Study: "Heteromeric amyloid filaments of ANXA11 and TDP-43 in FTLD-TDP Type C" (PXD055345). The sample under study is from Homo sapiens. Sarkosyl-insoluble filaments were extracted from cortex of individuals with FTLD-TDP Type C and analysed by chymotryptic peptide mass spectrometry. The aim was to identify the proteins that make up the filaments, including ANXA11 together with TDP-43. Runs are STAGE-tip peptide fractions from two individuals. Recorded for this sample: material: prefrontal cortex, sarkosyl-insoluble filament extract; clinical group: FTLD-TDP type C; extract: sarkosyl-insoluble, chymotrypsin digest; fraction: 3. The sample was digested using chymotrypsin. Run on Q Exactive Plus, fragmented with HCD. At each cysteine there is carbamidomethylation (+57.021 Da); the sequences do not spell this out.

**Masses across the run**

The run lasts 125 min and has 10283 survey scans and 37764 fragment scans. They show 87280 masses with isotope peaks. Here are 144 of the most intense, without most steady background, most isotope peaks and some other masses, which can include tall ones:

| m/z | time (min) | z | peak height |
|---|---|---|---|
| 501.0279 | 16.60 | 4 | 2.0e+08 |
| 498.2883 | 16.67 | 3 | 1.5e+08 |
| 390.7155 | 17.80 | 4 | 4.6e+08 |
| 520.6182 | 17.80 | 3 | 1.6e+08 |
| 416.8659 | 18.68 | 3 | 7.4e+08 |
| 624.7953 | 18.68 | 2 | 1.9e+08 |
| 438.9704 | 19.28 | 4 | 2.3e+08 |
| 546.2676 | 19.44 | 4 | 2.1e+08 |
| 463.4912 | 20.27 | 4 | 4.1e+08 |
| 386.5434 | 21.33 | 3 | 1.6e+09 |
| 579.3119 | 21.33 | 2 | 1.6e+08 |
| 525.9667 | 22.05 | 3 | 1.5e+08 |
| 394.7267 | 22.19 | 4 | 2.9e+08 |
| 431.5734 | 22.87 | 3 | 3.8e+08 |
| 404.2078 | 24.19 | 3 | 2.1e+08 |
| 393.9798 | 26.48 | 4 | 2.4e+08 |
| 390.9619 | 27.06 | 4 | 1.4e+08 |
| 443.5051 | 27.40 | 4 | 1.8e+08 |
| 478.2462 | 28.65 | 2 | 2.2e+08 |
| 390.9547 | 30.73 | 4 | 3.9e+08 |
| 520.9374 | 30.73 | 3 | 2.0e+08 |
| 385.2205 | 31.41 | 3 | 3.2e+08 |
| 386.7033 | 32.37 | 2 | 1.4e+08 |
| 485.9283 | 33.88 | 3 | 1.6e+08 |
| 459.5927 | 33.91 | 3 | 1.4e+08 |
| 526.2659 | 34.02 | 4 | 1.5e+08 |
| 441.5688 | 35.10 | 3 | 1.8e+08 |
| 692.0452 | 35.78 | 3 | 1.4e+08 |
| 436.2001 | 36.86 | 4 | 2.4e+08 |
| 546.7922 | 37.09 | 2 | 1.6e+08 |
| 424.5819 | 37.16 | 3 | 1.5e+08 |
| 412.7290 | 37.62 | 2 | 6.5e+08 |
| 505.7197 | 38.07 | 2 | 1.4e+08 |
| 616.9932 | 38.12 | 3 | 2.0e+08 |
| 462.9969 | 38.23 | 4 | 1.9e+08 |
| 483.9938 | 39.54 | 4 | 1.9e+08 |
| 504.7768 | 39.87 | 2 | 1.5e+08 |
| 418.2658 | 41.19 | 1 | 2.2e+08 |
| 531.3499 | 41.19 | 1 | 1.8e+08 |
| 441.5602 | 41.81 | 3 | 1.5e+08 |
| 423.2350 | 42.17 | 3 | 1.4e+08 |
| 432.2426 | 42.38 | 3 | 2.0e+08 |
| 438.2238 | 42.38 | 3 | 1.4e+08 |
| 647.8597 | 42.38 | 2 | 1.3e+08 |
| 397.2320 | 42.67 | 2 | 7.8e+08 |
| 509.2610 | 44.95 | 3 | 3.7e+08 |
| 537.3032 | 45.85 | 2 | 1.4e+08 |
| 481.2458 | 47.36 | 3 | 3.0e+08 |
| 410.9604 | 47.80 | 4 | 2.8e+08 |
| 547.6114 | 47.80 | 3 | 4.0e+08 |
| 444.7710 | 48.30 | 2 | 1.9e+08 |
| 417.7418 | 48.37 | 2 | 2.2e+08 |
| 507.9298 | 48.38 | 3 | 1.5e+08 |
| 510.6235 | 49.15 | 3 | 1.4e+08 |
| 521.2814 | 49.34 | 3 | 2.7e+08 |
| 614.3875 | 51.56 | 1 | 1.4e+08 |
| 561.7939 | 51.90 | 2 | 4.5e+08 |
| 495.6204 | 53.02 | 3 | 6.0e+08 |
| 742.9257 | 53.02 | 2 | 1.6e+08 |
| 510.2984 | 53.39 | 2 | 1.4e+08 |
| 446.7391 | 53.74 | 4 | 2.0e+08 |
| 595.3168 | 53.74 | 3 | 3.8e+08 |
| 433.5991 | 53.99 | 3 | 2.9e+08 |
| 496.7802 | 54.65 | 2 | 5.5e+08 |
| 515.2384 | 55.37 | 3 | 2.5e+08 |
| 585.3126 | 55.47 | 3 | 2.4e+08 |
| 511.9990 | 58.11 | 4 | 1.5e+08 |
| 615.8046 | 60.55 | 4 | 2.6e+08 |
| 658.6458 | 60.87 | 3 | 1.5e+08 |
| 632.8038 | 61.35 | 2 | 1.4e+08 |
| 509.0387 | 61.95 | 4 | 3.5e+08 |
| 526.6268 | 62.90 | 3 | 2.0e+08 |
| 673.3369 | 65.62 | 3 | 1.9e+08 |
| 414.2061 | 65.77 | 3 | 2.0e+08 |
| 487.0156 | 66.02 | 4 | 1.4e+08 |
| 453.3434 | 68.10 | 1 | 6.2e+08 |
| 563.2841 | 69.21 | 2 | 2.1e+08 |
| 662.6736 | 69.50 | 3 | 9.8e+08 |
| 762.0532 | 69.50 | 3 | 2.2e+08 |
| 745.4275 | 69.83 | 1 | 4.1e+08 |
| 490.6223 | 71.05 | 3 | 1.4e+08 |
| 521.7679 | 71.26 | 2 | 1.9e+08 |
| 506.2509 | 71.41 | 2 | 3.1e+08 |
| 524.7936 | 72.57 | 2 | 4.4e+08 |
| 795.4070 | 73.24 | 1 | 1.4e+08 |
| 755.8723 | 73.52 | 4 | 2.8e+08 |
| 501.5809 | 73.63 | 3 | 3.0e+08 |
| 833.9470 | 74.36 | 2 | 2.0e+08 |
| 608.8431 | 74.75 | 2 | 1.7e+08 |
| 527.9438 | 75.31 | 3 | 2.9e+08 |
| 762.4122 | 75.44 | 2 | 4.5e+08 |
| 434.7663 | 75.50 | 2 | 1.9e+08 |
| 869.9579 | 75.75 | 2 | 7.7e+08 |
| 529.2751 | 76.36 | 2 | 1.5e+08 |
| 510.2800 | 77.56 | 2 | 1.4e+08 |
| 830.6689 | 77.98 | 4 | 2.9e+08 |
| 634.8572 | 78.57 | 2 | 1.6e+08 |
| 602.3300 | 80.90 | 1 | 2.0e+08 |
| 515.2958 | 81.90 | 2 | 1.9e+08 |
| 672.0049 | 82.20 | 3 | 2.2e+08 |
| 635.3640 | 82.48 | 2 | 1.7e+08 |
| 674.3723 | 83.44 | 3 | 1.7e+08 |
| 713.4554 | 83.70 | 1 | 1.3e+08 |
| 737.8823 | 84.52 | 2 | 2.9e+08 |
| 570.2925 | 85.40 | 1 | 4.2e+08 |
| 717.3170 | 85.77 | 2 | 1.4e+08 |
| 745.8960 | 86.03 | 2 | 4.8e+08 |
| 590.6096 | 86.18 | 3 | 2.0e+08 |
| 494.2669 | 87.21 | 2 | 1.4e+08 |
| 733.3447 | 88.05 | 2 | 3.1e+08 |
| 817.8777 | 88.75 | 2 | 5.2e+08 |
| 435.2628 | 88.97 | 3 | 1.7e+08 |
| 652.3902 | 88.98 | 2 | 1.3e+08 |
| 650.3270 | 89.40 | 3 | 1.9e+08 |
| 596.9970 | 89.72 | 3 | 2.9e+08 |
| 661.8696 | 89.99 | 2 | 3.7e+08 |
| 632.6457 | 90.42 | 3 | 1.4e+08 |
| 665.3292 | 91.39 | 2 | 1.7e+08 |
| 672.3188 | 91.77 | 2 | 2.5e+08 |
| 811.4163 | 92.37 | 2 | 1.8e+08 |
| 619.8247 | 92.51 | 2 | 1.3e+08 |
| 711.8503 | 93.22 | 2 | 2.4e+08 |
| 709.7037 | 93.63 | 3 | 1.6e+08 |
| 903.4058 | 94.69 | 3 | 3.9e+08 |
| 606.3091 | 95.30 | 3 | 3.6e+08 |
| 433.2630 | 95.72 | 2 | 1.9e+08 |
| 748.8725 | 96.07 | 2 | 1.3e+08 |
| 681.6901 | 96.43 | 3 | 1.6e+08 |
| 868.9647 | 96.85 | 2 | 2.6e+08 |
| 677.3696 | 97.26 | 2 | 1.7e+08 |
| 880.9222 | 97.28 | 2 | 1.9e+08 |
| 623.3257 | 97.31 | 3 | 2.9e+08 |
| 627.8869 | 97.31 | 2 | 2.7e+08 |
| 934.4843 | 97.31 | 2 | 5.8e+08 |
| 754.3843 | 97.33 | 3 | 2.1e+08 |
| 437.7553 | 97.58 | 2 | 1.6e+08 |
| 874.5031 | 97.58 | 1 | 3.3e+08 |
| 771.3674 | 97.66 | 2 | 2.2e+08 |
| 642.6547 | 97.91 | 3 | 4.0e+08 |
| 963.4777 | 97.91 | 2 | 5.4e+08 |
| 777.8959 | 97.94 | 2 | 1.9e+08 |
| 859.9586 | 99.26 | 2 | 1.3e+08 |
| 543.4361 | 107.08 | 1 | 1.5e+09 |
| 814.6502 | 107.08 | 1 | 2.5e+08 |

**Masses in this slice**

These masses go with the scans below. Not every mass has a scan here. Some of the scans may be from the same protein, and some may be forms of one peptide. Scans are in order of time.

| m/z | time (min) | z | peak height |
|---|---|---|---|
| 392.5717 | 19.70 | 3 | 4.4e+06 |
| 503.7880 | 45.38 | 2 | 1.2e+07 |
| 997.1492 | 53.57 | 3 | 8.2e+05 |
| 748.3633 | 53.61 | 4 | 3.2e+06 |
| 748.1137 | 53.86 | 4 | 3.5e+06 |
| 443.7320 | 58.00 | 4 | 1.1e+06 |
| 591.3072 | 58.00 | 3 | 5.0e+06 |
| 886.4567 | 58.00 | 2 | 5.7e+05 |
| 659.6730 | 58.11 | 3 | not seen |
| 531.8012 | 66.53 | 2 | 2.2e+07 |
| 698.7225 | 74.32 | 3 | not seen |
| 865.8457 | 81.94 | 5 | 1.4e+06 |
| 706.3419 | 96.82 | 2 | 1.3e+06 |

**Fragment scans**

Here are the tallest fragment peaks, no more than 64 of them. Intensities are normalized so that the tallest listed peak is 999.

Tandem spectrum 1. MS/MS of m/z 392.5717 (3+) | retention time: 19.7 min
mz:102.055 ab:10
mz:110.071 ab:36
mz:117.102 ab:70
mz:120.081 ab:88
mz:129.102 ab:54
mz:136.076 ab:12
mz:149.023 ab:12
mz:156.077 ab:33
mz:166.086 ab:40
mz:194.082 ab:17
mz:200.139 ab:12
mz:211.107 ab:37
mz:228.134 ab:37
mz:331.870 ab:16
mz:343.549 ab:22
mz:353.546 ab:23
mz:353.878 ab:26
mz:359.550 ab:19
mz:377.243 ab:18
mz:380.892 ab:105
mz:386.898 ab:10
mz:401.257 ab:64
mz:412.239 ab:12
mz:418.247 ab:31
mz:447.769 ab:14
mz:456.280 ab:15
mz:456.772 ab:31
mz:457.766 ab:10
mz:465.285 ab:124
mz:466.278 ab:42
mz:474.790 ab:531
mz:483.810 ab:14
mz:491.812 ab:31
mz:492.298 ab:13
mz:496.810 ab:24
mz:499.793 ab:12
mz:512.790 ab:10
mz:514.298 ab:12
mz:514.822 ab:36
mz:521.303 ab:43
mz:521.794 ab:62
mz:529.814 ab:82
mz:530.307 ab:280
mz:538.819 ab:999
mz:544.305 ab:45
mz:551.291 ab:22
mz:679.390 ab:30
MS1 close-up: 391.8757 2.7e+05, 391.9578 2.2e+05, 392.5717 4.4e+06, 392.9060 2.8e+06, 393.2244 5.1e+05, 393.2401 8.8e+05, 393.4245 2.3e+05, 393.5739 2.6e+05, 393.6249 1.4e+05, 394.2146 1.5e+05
ID: VQIRKARGTF (confident, 99%)
Source protein: Cytoplasmic dynein 1 heavy chain 1 (DYNC1H1, Q14204)
Annotated peaks: y_1 +F at 166.086 | y_5 at 551.291 | y_6 +K at 679.390 | y_7++ +R at 418.247 | y_8++ +I at 474.790 | y_9++ +Q at 538.819 | y_9+++ at 359.550 | b_2 +VQ at 228.134 | y_8-NH3++ at 466.278 | y_9-H2O++ at 529.814 | y_9-NH3++ at 530.307 | b_2-NH3 at 211.107 | b_9-H2O++ at 496.810 | a_2 at 200.139 | p-NH3+++ at 386.898 | imm F at 120.081

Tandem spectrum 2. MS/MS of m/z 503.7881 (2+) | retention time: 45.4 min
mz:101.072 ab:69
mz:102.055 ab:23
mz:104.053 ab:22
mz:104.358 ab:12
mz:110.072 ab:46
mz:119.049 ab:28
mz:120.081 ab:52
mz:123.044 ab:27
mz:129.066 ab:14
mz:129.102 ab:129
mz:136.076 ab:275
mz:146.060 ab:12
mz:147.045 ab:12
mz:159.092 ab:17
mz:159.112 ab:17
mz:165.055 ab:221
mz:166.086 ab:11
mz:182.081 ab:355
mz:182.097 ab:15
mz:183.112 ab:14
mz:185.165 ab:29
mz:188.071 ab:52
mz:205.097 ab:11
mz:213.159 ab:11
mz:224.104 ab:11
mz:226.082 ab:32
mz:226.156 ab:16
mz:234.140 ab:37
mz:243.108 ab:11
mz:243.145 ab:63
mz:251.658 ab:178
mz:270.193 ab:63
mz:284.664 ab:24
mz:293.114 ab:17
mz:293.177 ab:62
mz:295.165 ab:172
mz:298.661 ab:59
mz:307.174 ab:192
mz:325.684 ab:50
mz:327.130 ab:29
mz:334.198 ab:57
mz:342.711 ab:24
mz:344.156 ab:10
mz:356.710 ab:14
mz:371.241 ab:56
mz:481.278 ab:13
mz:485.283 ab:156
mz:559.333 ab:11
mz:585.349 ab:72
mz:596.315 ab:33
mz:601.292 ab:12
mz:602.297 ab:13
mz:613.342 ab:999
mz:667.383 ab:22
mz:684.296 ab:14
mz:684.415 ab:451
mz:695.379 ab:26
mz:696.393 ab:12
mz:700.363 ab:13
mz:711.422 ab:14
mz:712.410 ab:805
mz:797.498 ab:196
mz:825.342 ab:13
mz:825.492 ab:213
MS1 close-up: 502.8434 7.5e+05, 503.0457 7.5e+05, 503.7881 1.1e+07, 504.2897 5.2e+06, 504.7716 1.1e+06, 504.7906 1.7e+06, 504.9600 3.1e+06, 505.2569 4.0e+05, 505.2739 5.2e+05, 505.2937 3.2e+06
ID: RITNQVIY (confident, 99%)
Source protein: Cytoplasmic dynein 1 heavy chain 1 (DYNC1H1, Q14204)
Annotated peaks: y_1 +Y at 182.081 | y_2 +I at 295.165 | b_2 +RI at 270.193 | b_3 +T at 371.241 | b_4 +N at 485.283 | b_4++ at 243.145 | b_5 +Q at 613.342 | b_5++ at 307.174 | b_6 +V at 712.410 | b_6++ at 356.710 | b_7 +I at 825.492 | b_4-H2O++ at 234.140 | b_5-NH3 at 596.315 | b_5-NH3++ at 298.661 | b_6-NH3 at 695.379 | a_5 at 585.349 | a_6 at 684.415 | a_7 at 797.498 | internal VI-CO at 185.165 | internal VI at 213.159 | internal NQ at 243.108 | internal TNQ at 344.156 | imm Q at 101.072 | imm Y at 136.076

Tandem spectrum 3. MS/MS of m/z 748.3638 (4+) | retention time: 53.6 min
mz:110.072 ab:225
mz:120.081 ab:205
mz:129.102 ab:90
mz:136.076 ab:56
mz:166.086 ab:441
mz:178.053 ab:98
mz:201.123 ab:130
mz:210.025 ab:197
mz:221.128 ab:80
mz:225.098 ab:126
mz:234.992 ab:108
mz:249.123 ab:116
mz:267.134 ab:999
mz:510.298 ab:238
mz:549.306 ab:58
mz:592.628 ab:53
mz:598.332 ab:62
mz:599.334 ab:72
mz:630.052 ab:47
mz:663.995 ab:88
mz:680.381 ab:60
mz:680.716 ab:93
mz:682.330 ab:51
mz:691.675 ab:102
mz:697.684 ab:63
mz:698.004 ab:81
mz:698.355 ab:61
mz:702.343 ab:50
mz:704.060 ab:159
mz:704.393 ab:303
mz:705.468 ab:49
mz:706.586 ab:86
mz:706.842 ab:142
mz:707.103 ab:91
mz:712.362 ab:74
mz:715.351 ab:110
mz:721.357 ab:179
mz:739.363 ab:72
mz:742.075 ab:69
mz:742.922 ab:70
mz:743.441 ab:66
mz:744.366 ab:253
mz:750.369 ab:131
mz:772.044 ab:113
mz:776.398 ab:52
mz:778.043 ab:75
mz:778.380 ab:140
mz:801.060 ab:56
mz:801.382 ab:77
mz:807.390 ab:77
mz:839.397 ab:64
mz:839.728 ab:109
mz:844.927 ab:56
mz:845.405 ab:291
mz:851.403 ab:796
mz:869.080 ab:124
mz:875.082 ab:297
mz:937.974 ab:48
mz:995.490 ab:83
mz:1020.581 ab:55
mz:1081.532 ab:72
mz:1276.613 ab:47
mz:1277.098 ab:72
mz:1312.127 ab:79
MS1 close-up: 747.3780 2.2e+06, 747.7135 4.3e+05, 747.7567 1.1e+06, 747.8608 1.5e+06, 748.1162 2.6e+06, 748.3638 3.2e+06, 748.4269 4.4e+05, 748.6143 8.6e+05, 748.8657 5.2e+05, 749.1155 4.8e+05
ID: HSQISKSRQELEQHSVDTASTSDAVTF picked at isotope +2 (confident, 99%)
Source protein: Cytoplasmic dynein 1 heavy chain 1 (DYNC1H1, Q14204)
Annotated peaks: y_1 +F at 166.086 | y_2 +T at 267.134 | b_2 +HS at 225.098 | b_12++ at 712.362 | b_13++ +Q at 776.398 | b_14++ +H at 844.927 | b_15+++ +S at 592.628 | b_16++ +V at 937.974 | b_17++ +D at 995.490 | b_17+++ at 663.995 | b_18+++ +T at 697.684 | b_19++ +A at 1081.532 | b_19+++ at 721.357 | b_20+++ +S at 750.369 | b_23++ +TSD at 1276.613 | b_23+++ at 851.403 | b_24++ +A at 1312.127 | b_24+++ at 875.082 | y_2-H2O at 249.123 | internal IS at 201.123 | imm H at 110.072 | imm F at 120.081

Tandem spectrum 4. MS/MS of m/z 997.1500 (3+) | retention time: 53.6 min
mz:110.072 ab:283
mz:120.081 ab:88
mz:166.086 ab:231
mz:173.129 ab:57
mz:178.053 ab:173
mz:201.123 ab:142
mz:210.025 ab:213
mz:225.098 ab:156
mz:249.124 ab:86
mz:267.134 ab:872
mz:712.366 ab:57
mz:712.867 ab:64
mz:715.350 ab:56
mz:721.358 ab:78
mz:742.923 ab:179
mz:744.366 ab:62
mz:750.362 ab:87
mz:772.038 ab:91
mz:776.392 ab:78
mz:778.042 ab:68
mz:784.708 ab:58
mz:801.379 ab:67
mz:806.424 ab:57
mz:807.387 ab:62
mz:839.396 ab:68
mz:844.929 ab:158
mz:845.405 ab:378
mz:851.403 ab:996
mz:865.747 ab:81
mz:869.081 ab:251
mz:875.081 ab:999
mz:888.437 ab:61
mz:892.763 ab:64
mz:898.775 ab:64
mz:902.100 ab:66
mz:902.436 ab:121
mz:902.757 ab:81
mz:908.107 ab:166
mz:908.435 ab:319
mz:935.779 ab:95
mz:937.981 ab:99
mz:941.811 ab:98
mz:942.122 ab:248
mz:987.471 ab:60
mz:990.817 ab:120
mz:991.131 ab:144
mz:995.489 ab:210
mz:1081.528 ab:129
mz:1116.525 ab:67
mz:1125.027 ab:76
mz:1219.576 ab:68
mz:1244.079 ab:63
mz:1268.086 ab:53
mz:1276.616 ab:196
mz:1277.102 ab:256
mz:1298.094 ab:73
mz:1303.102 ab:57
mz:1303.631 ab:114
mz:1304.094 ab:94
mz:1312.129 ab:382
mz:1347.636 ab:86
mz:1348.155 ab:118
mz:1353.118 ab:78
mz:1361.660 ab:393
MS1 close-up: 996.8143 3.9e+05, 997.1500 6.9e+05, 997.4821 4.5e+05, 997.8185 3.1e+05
ID: HSQISKSRQELEQHSVDTASTSDAVTF picked at isotope +1 (confident, 99%)
Source protein: Cytoplasmic dynein 1 heavy chain 1 (DYNC1H1, Q14204)
Annotated peaks: y_1 +F at 166.086 | y_2 +T at 267.134 | b_2 +HS at 225.098 | b_12++ at 712.366 | b_13++ +Q at 776.392 | b_14++ +H at 844.929 | b_15++ +S at 888.437 | b_16++ +V at 937.981 | b_17++ +D at 995.489 | b_19++ +TA at 1081.528 | b_20++ +S at 1125.027 | b_23++ +TSD at 1276.616 | b_24++ +A at 1312.129 | b_25++ +V at 1361.660 | y_2-H2O at 249.124 | b_20-NH3++ at 1116.525 | b_23-NH3++ at 1268.086 | b_24-H2O++ at 1303.102 | b_24-NH3++ at 1303.631 | b_25-NH3++ at 1353.118 | p-H2O+++ at 990.817 | p-NH3+++ at 991.131 | imm H at 110.072 | imm F at 120.081 | b_12++ isotope at 712.867

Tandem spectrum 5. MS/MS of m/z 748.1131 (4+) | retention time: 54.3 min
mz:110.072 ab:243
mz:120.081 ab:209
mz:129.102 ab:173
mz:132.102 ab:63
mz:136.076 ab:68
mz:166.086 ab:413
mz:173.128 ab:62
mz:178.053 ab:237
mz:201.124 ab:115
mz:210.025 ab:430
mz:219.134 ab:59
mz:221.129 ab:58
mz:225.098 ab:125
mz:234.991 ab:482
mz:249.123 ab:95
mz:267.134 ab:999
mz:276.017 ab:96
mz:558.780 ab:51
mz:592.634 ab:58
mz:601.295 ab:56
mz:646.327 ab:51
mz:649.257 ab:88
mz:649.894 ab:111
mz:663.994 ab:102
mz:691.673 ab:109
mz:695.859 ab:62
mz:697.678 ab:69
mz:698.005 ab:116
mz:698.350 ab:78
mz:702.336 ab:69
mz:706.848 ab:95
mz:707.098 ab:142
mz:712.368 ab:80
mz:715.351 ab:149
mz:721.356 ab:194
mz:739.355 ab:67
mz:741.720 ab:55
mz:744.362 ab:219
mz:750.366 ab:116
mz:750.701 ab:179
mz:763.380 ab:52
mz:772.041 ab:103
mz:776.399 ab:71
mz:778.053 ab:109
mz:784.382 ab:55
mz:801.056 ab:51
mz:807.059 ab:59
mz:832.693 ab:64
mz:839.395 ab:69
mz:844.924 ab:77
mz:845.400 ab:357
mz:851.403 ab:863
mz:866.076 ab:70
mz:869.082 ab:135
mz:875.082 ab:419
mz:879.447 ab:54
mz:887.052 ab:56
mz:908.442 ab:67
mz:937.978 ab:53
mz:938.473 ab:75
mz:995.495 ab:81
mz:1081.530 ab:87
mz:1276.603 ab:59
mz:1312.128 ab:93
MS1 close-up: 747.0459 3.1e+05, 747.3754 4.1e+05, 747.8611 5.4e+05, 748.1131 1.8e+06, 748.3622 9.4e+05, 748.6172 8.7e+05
ID: HSQISKSRQELEQHSVDTASTSDAVTF picked at isotope +1 (confident, 99%)
Source protein: Cytoplasmic dynein 1 heavy chain 1 (DYNC1H1, Q14204)
Annotated peaks: y_1 +F at 166.086 | y_2 +T at 267.134 | b_2 +HS at 225.098 | b_12++ at 712.368 | b_13++ +Q at 776.399 | b_14++ +H at 844.924 | b_15+++ +S at 592.634 | b_16++ +V at 937.978 | b_17++ +D at 995.495 | b_17+++ at 663.994 | b_18+++ +T at 697.678 | b_19++ +A at 1081.530 | b_19+++ at 721.356 | b_20+++ +S at 750.366 | b_23++ +TSD at 1276.603 | b_23+++ at 851.403 | b_24++ +A at 1312.128 | b_24+++ at 875.082 | y_2-H2O at 249.123 | internal IS-CO at 173.128 | internal IS at 201.124 | imm H at 110.072 | imm F at 120.081 | b_20+++ isotope at 750.701 | b_16++ isotope at 938.473

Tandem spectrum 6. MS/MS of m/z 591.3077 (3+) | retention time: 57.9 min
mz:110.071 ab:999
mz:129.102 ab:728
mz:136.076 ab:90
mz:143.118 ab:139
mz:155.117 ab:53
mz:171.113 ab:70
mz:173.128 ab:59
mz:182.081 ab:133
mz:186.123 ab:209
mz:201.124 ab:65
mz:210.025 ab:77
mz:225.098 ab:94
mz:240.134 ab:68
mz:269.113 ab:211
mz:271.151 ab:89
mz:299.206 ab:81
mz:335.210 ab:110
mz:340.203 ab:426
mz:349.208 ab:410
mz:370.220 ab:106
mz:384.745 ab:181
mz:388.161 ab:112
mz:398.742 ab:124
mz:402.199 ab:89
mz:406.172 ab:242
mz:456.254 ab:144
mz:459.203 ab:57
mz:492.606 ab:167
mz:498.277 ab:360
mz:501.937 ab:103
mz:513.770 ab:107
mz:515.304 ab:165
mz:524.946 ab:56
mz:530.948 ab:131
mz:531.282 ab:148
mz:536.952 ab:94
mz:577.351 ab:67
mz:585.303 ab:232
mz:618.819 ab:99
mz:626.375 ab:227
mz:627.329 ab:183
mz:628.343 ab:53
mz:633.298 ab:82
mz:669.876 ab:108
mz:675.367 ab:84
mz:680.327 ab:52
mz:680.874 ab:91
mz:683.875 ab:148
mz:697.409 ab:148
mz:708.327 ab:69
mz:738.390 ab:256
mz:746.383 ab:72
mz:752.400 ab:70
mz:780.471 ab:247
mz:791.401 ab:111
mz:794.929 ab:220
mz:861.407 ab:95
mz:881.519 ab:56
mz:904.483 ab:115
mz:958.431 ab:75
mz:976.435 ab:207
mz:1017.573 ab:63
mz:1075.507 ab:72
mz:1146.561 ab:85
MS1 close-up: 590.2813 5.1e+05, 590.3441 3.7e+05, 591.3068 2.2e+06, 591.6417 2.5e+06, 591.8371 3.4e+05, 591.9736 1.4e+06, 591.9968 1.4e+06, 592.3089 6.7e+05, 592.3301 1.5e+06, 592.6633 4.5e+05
ID: NRVQKAVDDLNLHSY (confident, 99%)
Source protein: Cytoplasmic dynein 1 heavy chain 1 (DYNC1H1, Q14204)
Annotated peaks: y_1 +Y at 182.081 | y_2 +S at 269.113 | y_3 +H at 406.172 | y_5 +NL at 633.298 | y_6 +L at 746.383 | y_7 +D at 861.407 | y_8 +D at 976.435 | y_9 +V at 1075.507 | b_2 +NR at 271.151 | b_3 +V at 370.220 | b_4 +Q at 498.277 | b_5 +K at 626.375 | b_6 +A at 697.409 | b_6++ at 349.208 | b_7++ +V at 398.742 | b_8++ +D at 456.254 | b_9++ +D at 513.770 | b_11++ +LN at 627.329 | b_12++ +L at 683.875 | b_13++ +H at 752.400 | y_3-H2O at 388.161 | y_8-H2O at 958.431 | b_6-H2O++ at 340.203 | b_11-NH3++ at 618.819 | b_12-NH3++ at 675.367 | p-H2O+++ at 585.303 | internal AV-CO at 143.118 | internal AV at 171.113 | internal HS at 225.098 | internal KAV at 299.206 | imm H at 110.071 | imm Y at 136.076

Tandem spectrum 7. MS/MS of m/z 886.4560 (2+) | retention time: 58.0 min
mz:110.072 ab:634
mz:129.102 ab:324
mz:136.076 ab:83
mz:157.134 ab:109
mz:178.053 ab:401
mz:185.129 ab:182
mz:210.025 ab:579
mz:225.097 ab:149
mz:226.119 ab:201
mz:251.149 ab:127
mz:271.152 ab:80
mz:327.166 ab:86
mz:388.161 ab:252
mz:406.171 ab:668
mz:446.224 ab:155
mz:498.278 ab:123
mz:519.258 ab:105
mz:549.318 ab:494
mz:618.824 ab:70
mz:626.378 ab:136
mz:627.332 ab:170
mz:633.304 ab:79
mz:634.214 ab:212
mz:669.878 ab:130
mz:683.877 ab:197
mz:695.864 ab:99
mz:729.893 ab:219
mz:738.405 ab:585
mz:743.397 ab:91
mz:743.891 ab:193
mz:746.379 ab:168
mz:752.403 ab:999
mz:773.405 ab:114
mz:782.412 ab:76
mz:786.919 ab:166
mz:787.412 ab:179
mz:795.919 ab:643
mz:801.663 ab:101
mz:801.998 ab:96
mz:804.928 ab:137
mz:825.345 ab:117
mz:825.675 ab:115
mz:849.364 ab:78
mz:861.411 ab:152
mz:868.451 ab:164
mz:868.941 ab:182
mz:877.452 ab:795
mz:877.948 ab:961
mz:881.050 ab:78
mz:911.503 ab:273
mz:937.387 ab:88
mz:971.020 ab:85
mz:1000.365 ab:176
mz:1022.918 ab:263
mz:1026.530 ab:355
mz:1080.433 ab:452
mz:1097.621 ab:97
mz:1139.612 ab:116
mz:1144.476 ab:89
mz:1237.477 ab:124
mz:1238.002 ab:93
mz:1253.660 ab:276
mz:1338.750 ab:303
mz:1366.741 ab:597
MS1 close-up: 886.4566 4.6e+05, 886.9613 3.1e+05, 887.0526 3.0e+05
The same neutral mass as scan 6, in a different charge state and at about the same time. Recurring here: that scan's b_5, b_11++, b_12++, b_13++, y_3, y_5, y_6 and y_7.
ID: NRVQKAVDDLNLHSY (confident, 99%)
Source protein: Cytoplasmic dynein 1 heavy chain 1 (DYNC1H1, Q14204)
Annotated peaks: y_3 +HSY at 406.171 | y_4 +L at 519.258 | y_5 +N at 633.304 | y_6 +L at 746.379 | y_7 +D at 861.411 | b_2 +NR at 271.152 | b_4 +VQ at 498.278 | b_5 +K at 626.378 | b_8 +AVD at 911.503 | b_9 +D at 1026.530 | b_10 +L at 1139.612 | b_11 +N at 1253.660 | b_11++ at 627.332 | b_12 +L at 1366.741 | b_12++ at 683.877 | b_13++ +H at 752.403 | b_14++ +S at 795.919 | y_3-H2O at 388.161 | b_11-NH3++ at 618.824 | b_13-H2O++ at 743.397 | b_13-NH3++ at 743.891 | b_14-H2O++ at 786.919 | b_14-NH3++ at 787.412 | a_12 at 1338.750 | p-H2O++ at 877.452 | p-NH3++ at 877.948 | internal HS at 225.097 | internal LH at 251.149 | imm H at 110.072 | imm Y at 136.076

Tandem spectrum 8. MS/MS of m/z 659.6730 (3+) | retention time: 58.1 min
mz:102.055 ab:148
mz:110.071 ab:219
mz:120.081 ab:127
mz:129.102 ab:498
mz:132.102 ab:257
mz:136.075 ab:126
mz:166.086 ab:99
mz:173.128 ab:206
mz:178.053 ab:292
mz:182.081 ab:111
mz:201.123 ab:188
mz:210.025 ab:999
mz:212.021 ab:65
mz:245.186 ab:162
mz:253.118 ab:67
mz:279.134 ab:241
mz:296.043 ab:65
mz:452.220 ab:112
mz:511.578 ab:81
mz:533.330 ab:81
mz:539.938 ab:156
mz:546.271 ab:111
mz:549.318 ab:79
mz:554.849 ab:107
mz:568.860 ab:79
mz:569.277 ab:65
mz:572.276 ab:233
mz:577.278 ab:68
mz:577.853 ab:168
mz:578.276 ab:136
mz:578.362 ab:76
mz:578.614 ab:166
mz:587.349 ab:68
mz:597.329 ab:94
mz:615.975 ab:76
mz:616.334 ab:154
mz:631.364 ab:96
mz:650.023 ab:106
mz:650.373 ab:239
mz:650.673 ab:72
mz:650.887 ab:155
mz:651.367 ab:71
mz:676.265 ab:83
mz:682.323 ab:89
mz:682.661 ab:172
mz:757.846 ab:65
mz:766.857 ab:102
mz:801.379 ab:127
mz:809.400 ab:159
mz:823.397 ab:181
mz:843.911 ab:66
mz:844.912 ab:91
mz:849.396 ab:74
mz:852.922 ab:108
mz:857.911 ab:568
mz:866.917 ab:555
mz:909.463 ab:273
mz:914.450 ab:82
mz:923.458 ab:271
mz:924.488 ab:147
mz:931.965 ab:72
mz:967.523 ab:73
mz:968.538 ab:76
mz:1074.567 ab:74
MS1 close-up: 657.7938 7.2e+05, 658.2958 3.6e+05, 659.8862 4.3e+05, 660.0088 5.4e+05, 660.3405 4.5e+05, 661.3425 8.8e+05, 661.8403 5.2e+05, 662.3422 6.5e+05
ID: ERTCEKVEERNTISLL (probable, 90%)
Source protein: Cytoplasmic dynein 1 heavy chain 1 (DYNC1H1, Q14204)
Annotated peaks: y_1 +L at 132.102 | y_2 +L at 245.186 | y_9 at 1074.567 | y_11++ +KV at 651.367 | y_15++ at 924.488 | b_5 at 676.265 | b_7++ +KV at 452.220 | b_12++ at 766.857 | b_13++ +I at 823.397 | b_14++ +S at 866.917 | b_15++ +L at 923.458 | b_12-H2O++ at 757.846 | b_14-H2O++ at 857.911 | b_15-H2O++ at 914.450 | a_1 at 102.055

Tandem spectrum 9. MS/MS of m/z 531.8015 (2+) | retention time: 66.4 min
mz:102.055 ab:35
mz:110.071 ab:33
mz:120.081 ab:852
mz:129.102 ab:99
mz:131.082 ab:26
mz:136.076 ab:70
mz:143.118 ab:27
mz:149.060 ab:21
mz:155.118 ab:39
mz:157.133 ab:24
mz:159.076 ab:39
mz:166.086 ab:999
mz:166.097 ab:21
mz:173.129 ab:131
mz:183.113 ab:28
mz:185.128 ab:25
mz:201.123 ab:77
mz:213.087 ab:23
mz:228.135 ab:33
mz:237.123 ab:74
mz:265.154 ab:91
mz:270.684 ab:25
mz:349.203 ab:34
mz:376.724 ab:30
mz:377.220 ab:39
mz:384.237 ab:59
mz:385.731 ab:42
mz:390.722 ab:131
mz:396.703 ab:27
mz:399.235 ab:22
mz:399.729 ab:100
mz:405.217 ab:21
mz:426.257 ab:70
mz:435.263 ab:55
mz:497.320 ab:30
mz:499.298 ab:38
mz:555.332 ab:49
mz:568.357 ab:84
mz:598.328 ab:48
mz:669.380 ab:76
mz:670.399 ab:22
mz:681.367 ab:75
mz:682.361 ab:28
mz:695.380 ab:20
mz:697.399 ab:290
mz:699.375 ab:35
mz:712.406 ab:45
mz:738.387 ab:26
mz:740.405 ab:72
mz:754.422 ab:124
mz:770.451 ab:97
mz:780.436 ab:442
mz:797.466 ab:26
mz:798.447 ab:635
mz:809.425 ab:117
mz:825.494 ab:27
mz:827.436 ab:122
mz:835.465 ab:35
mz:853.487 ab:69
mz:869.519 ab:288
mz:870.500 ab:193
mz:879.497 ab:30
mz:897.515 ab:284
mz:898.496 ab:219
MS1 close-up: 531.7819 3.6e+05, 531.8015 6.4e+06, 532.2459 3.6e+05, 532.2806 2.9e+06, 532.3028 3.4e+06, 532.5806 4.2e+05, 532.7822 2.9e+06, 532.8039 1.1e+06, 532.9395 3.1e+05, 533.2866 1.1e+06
ID: VQRLAETVF (confident, 99%)
Source protein: Cytoplasmic dynein 1 heavy chain 1 (DYNC1H1, Q14204)
Annotated peaks: y_1 +F at 166.086 | y_2 +V at 265.154 | y_7 at 835.465 | b_2 +VQ at 228.135 | b_3 +R at 384.237 | b_4 +L at 497.320 | b_5 +A at 568.357 | b_6 +E at 697.399 | b_6++ at 349.203 | b_7 +T at 798.447 | b_7++ at 399.729 | b_8 +V at 897.515 | b_7-H2O at 780.436 | b_7-H2O++ at 390.722 | b_8-H2O at 879.497 | a_7 at 770.451 | a_8 at 869.519 | internal LA-CO at 157.133 | internal TV-CO at 173.129 | internal TV-H2O at 183.113 | internal LA at 185.128 | internal TV at 201.123 | imm E at 102.055 | imm F at 120.081

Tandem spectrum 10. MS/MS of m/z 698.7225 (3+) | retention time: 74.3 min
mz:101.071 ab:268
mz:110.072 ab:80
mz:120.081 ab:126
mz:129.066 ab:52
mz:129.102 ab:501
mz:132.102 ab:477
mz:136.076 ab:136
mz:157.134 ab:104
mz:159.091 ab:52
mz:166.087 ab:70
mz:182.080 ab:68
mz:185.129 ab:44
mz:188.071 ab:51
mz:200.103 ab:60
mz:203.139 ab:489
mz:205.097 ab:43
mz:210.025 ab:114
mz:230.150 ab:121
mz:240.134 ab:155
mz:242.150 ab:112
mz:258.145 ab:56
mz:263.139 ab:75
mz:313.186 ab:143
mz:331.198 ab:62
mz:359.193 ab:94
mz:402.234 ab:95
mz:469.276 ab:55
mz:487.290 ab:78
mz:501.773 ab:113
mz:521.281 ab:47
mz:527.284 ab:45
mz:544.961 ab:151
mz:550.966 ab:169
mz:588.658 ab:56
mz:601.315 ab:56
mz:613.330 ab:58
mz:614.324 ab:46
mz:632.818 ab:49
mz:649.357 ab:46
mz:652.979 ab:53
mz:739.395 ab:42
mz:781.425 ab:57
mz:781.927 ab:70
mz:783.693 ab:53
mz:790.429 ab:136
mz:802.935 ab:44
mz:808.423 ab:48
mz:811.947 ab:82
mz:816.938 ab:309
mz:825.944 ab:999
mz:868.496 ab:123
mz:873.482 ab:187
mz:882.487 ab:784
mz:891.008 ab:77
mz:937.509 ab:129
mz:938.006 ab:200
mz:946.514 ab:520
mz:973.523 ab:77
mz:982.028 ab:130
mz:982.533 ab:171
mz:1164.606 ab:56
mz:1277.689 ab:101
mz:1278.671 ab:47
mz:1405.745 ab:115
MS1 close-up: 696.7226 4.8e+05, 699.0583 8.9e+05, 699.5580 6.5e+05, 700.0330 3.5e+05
ID: EKTKPVTGNLRPEEALQAL (probable, 90%)
Source protein: Cytoplasmic dynein 1 heavy chain 1 (DYNC1H1, Q14204)
Annotated peaks: y_1 +L at 132.102 | y_2 +A at 203.139 | y_3 +Q at 331.198 | y_16++ at 868.496 | b_2 +EK at 258.145 | b_3 +T at 359.193 | b_4 +K at 487.290 | b_14++ at 790.429 | b_15++ +A at 825.944 | b_16++ +L at 882.487 | b_17++ +Q at 946.514 | b_18++ +A at 982.028 | y_2-H2O at 185.129 | y_3-H2O at 313.186 | b_2-H2O at 240.134 | b_4-H2O at 469.276 | b_9-H2O at 937.509 | b_14-H2O++ at 781.425 | b_15-H2O++ at 816.938 | b_16-H2O++ at 873.482 | b_17-NH3++ at 938.006 | b_18-NH3++ at 973.523 | a_2 at 230.150 | internal QA at 200.103 | internal LQ at 242.150 | imm Q at 101.071 | b_14-H2O++ isotope at 781.927 | b_18++ isotope at 982.533

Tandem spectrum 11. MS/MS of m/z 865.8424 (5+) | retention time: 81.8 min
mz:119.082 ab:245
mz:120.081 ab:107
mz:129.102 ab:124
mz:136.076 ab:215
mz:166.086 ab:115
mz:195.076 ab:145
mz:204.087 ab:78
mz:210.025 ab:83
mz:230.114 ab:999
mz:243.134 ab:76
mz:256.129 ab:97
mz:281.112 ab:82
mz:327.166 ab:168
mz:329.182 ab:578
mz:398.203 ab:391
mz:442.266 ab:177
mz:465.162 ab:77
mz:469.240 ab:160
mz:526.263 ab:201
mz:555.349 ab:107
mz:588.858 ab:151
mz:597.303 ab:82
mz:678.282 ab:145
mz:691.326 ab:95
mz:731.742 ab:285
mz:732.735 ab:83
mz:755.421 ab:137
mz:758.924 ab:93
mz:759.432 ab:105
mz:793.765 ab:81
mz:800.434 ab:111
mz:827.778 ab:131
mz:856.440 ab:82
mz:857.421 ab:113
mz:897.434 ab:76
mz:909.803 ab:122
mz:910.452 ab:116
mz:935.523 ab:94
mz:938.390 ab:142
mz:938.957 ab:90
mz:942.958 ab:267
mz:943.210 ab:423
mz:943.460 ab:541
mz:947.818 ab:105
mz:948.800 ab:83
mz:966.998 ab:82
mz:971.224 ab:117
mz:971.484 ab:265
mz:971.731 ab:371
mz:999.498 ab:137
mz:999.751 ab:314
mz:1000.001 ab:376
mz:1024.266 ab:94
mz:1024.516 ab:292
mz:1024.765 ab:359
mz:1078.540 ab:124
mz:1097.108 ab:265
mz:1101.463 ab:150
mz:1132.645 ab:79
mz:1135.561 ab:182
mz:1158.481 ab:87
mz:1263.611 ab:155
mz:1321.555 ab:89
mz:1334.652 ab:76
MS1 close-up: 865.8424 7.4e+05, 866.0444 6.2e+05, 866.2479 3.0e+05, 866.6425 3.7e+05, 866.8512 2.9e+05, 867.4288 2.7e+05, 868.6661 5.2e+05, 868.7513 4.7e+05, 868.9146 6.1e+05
ID: TQVLLGQ[Deamidated]AEDKAEVDMDTDAPQVSHKPGGEPKIKNVVHEL picked at isotope +1 (possible, 50%) or TQVLLGQAEDKAEVDMDTDAPQVSHKPGGEPKIKNVVHEL picked at isotope +2 (possible, 40%) or something unlisted (unlikely, 10%)
A deamidated peptide is hard to tell from a heavier isotope of the unmodified one.
Source protein: Cytoplasmic dynein 1 heavy chain 1 (DYNC1H1, Q14204)
Annotated peaks (top candidate): y_3 +HEL at 398.203 | y_10++ at 588.858 | y_14++ at 758.924 | y_20++ at 1097.108 | y_20+++ at 731.742 | y_21+++ +A at 755.421 | y_22+++ +D at 793.765 | y_26+++ at 947.818 | b_2 +TQ at 230.114 | b_3 +V at 329.182 | b_4 +L at 442.266 | b_5 +L at 555.349 | y_2-H2O at 243.134 | y_14++ isotope at 759.432

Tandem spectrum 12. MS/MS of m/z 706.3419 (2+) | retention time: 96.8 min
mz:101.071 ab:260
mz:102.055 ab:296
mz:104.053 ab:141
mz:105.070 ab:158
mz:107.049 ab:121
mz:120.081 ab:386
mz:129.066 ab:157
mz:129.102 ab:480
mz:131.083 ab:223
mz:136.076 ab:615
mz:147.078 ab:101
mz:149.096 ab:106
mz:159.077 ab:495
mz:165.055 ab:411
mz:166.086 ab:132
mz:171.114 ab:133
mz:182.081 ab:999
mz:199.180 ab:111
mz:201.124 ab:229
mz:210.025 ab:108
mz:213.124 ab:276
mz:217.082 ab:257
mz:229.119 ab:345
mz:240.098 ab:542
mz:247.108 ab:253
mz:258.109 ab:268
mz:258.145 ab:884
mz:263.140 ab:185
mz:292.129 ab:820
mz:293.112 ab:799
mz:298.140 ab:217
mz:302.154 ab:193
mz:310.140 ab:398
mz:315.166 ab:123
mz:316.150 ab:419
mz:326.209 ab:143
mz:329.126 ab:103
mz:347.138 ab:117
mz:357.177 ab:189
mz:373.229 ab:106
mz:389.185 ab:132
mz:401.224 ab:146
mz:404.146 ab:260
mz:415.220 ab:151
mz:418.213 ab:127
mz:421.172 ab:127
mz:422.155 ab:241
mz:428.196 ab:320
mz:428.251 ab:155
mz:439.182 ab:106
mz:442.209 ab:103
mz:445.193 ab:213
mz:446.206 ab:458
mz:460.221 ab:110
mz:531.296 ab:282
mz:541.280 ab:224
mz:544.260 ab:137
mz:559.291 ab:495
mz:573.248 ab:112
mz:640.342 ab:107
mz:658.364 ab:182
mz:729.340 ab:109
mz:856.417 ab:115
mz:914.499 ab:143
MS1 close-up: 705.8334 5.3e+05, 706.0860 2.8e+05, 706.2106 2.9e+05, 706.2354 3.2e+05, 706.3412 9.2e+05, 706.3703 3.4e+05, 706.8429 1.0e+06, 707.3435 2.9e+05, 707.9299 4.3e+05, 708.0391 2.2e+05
ID: SAVMGIVSEVEQY (confident, 99%)
Source protein: Cytoplasmic dynein 1 heavy chain 1 (DYNC1H1, Q14204)
Annotated peaks: y_1 +Y at 182.081 | y_2 +Q at 310.140 | y_3 +E at 439.182 | b_2 +SA at 159.077 | b_3 +V at 258.145 | b_4 +M at 389.185 | b_5 +G at 446.206 | b_6 +I at 559.291 | b_7 +V at 658.364 | y_2-H2O at 292.129 | y_2-NH3 at 293.112 | y_3-H2O at 421.172 | y_3-NH3 at 422.155 | b_5-H2O at 428.196 | b_6-H2O at 541.280 | b_7-H2O at 640.342 | b_9-H2O at 856.417 | a_2 at 131.083 | a_5 at 418.213 | a_6 at 531.296 | internal AV at 171.114 | internal EV-CO at 201.124 | internal SE at 217.082 | internal EV at 229.119 | internal EQ-H2O at 240.098 | internal EQ at 258.109 | internal VSE-H2O at 298.140 | internal AVM at 302.154 | internal VSE at 316.150 | internal VEQ at 357.177 | internal VMGI at 401.224 | internal VSEV at 415.220 | internal SEVE at 445.193 | imm Q at 101.071 | imm E at 102.055 | imm M at 104.053 | imm Y at 136.076

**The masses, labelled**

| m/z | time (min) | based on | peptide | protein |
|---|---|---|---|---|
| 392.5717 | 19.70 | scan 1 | VQIRKARGTF | DYNC1H1 |
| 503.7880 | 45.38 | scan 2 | RITNQVIY | DYNC1H1 |
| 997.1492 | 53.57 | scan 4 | HSQISKSRQELEQHSVDTASTSDAVTF picked at isotope +1 | DYNC1H1 |
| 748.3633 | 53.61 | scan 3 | HSQISKSRQELEQHSVDTASTSDAVTF picked at isotope +2 | DYNC1H1 |
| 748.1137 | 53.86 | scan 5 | HSQISKSRQELEQHSVDTASTSDAVTF picked at isotope +1 | DYNC1H1 |
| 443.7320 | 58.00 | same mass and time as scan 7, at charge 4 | NRVQKAVDDLNLHSY | DYNC1H1 |
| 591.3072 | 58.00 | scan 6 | NRVQKAVDDLNLHSY | DYNC1H1 |
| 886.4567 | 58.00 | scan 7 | NRVQKAVDDLNLHSY | DYNC1H1 |
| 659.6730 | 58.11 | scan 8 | ERTCEKVEERNTISLL | DYNC1H1 |
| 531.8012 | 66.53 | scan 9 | VQRLAETVF | DYNC1H1 |
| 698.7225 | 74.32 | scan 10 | EKTKPVTGNLRPEEALQAL | DYNC1H1 |
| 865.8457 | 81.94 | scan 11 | TQVLLGQ[Deamidated]AEDKAEVDMDTDAPQVSHKPGGEPKIKNVVHEL picked at isotope +1 (uncertain) | DYNC1H1 |
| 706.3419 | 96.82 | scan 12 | SAVMGIVSEVEQY | DYNC1H1 |

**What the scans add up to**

- Scans 1, 2, 3, 4, 5, 6, 7, 8, 9, 10, 11 and 12: 9 peptides of Cytoplasmic dynein 1 heavy chain 1 (DYNC1H1, Q14204). These scans cover residues 789-804, 833-841, 879-893, 923-970, 1038-1050, 1084-1093, 1143-1169 and 1262-1280 of its 4646 residues.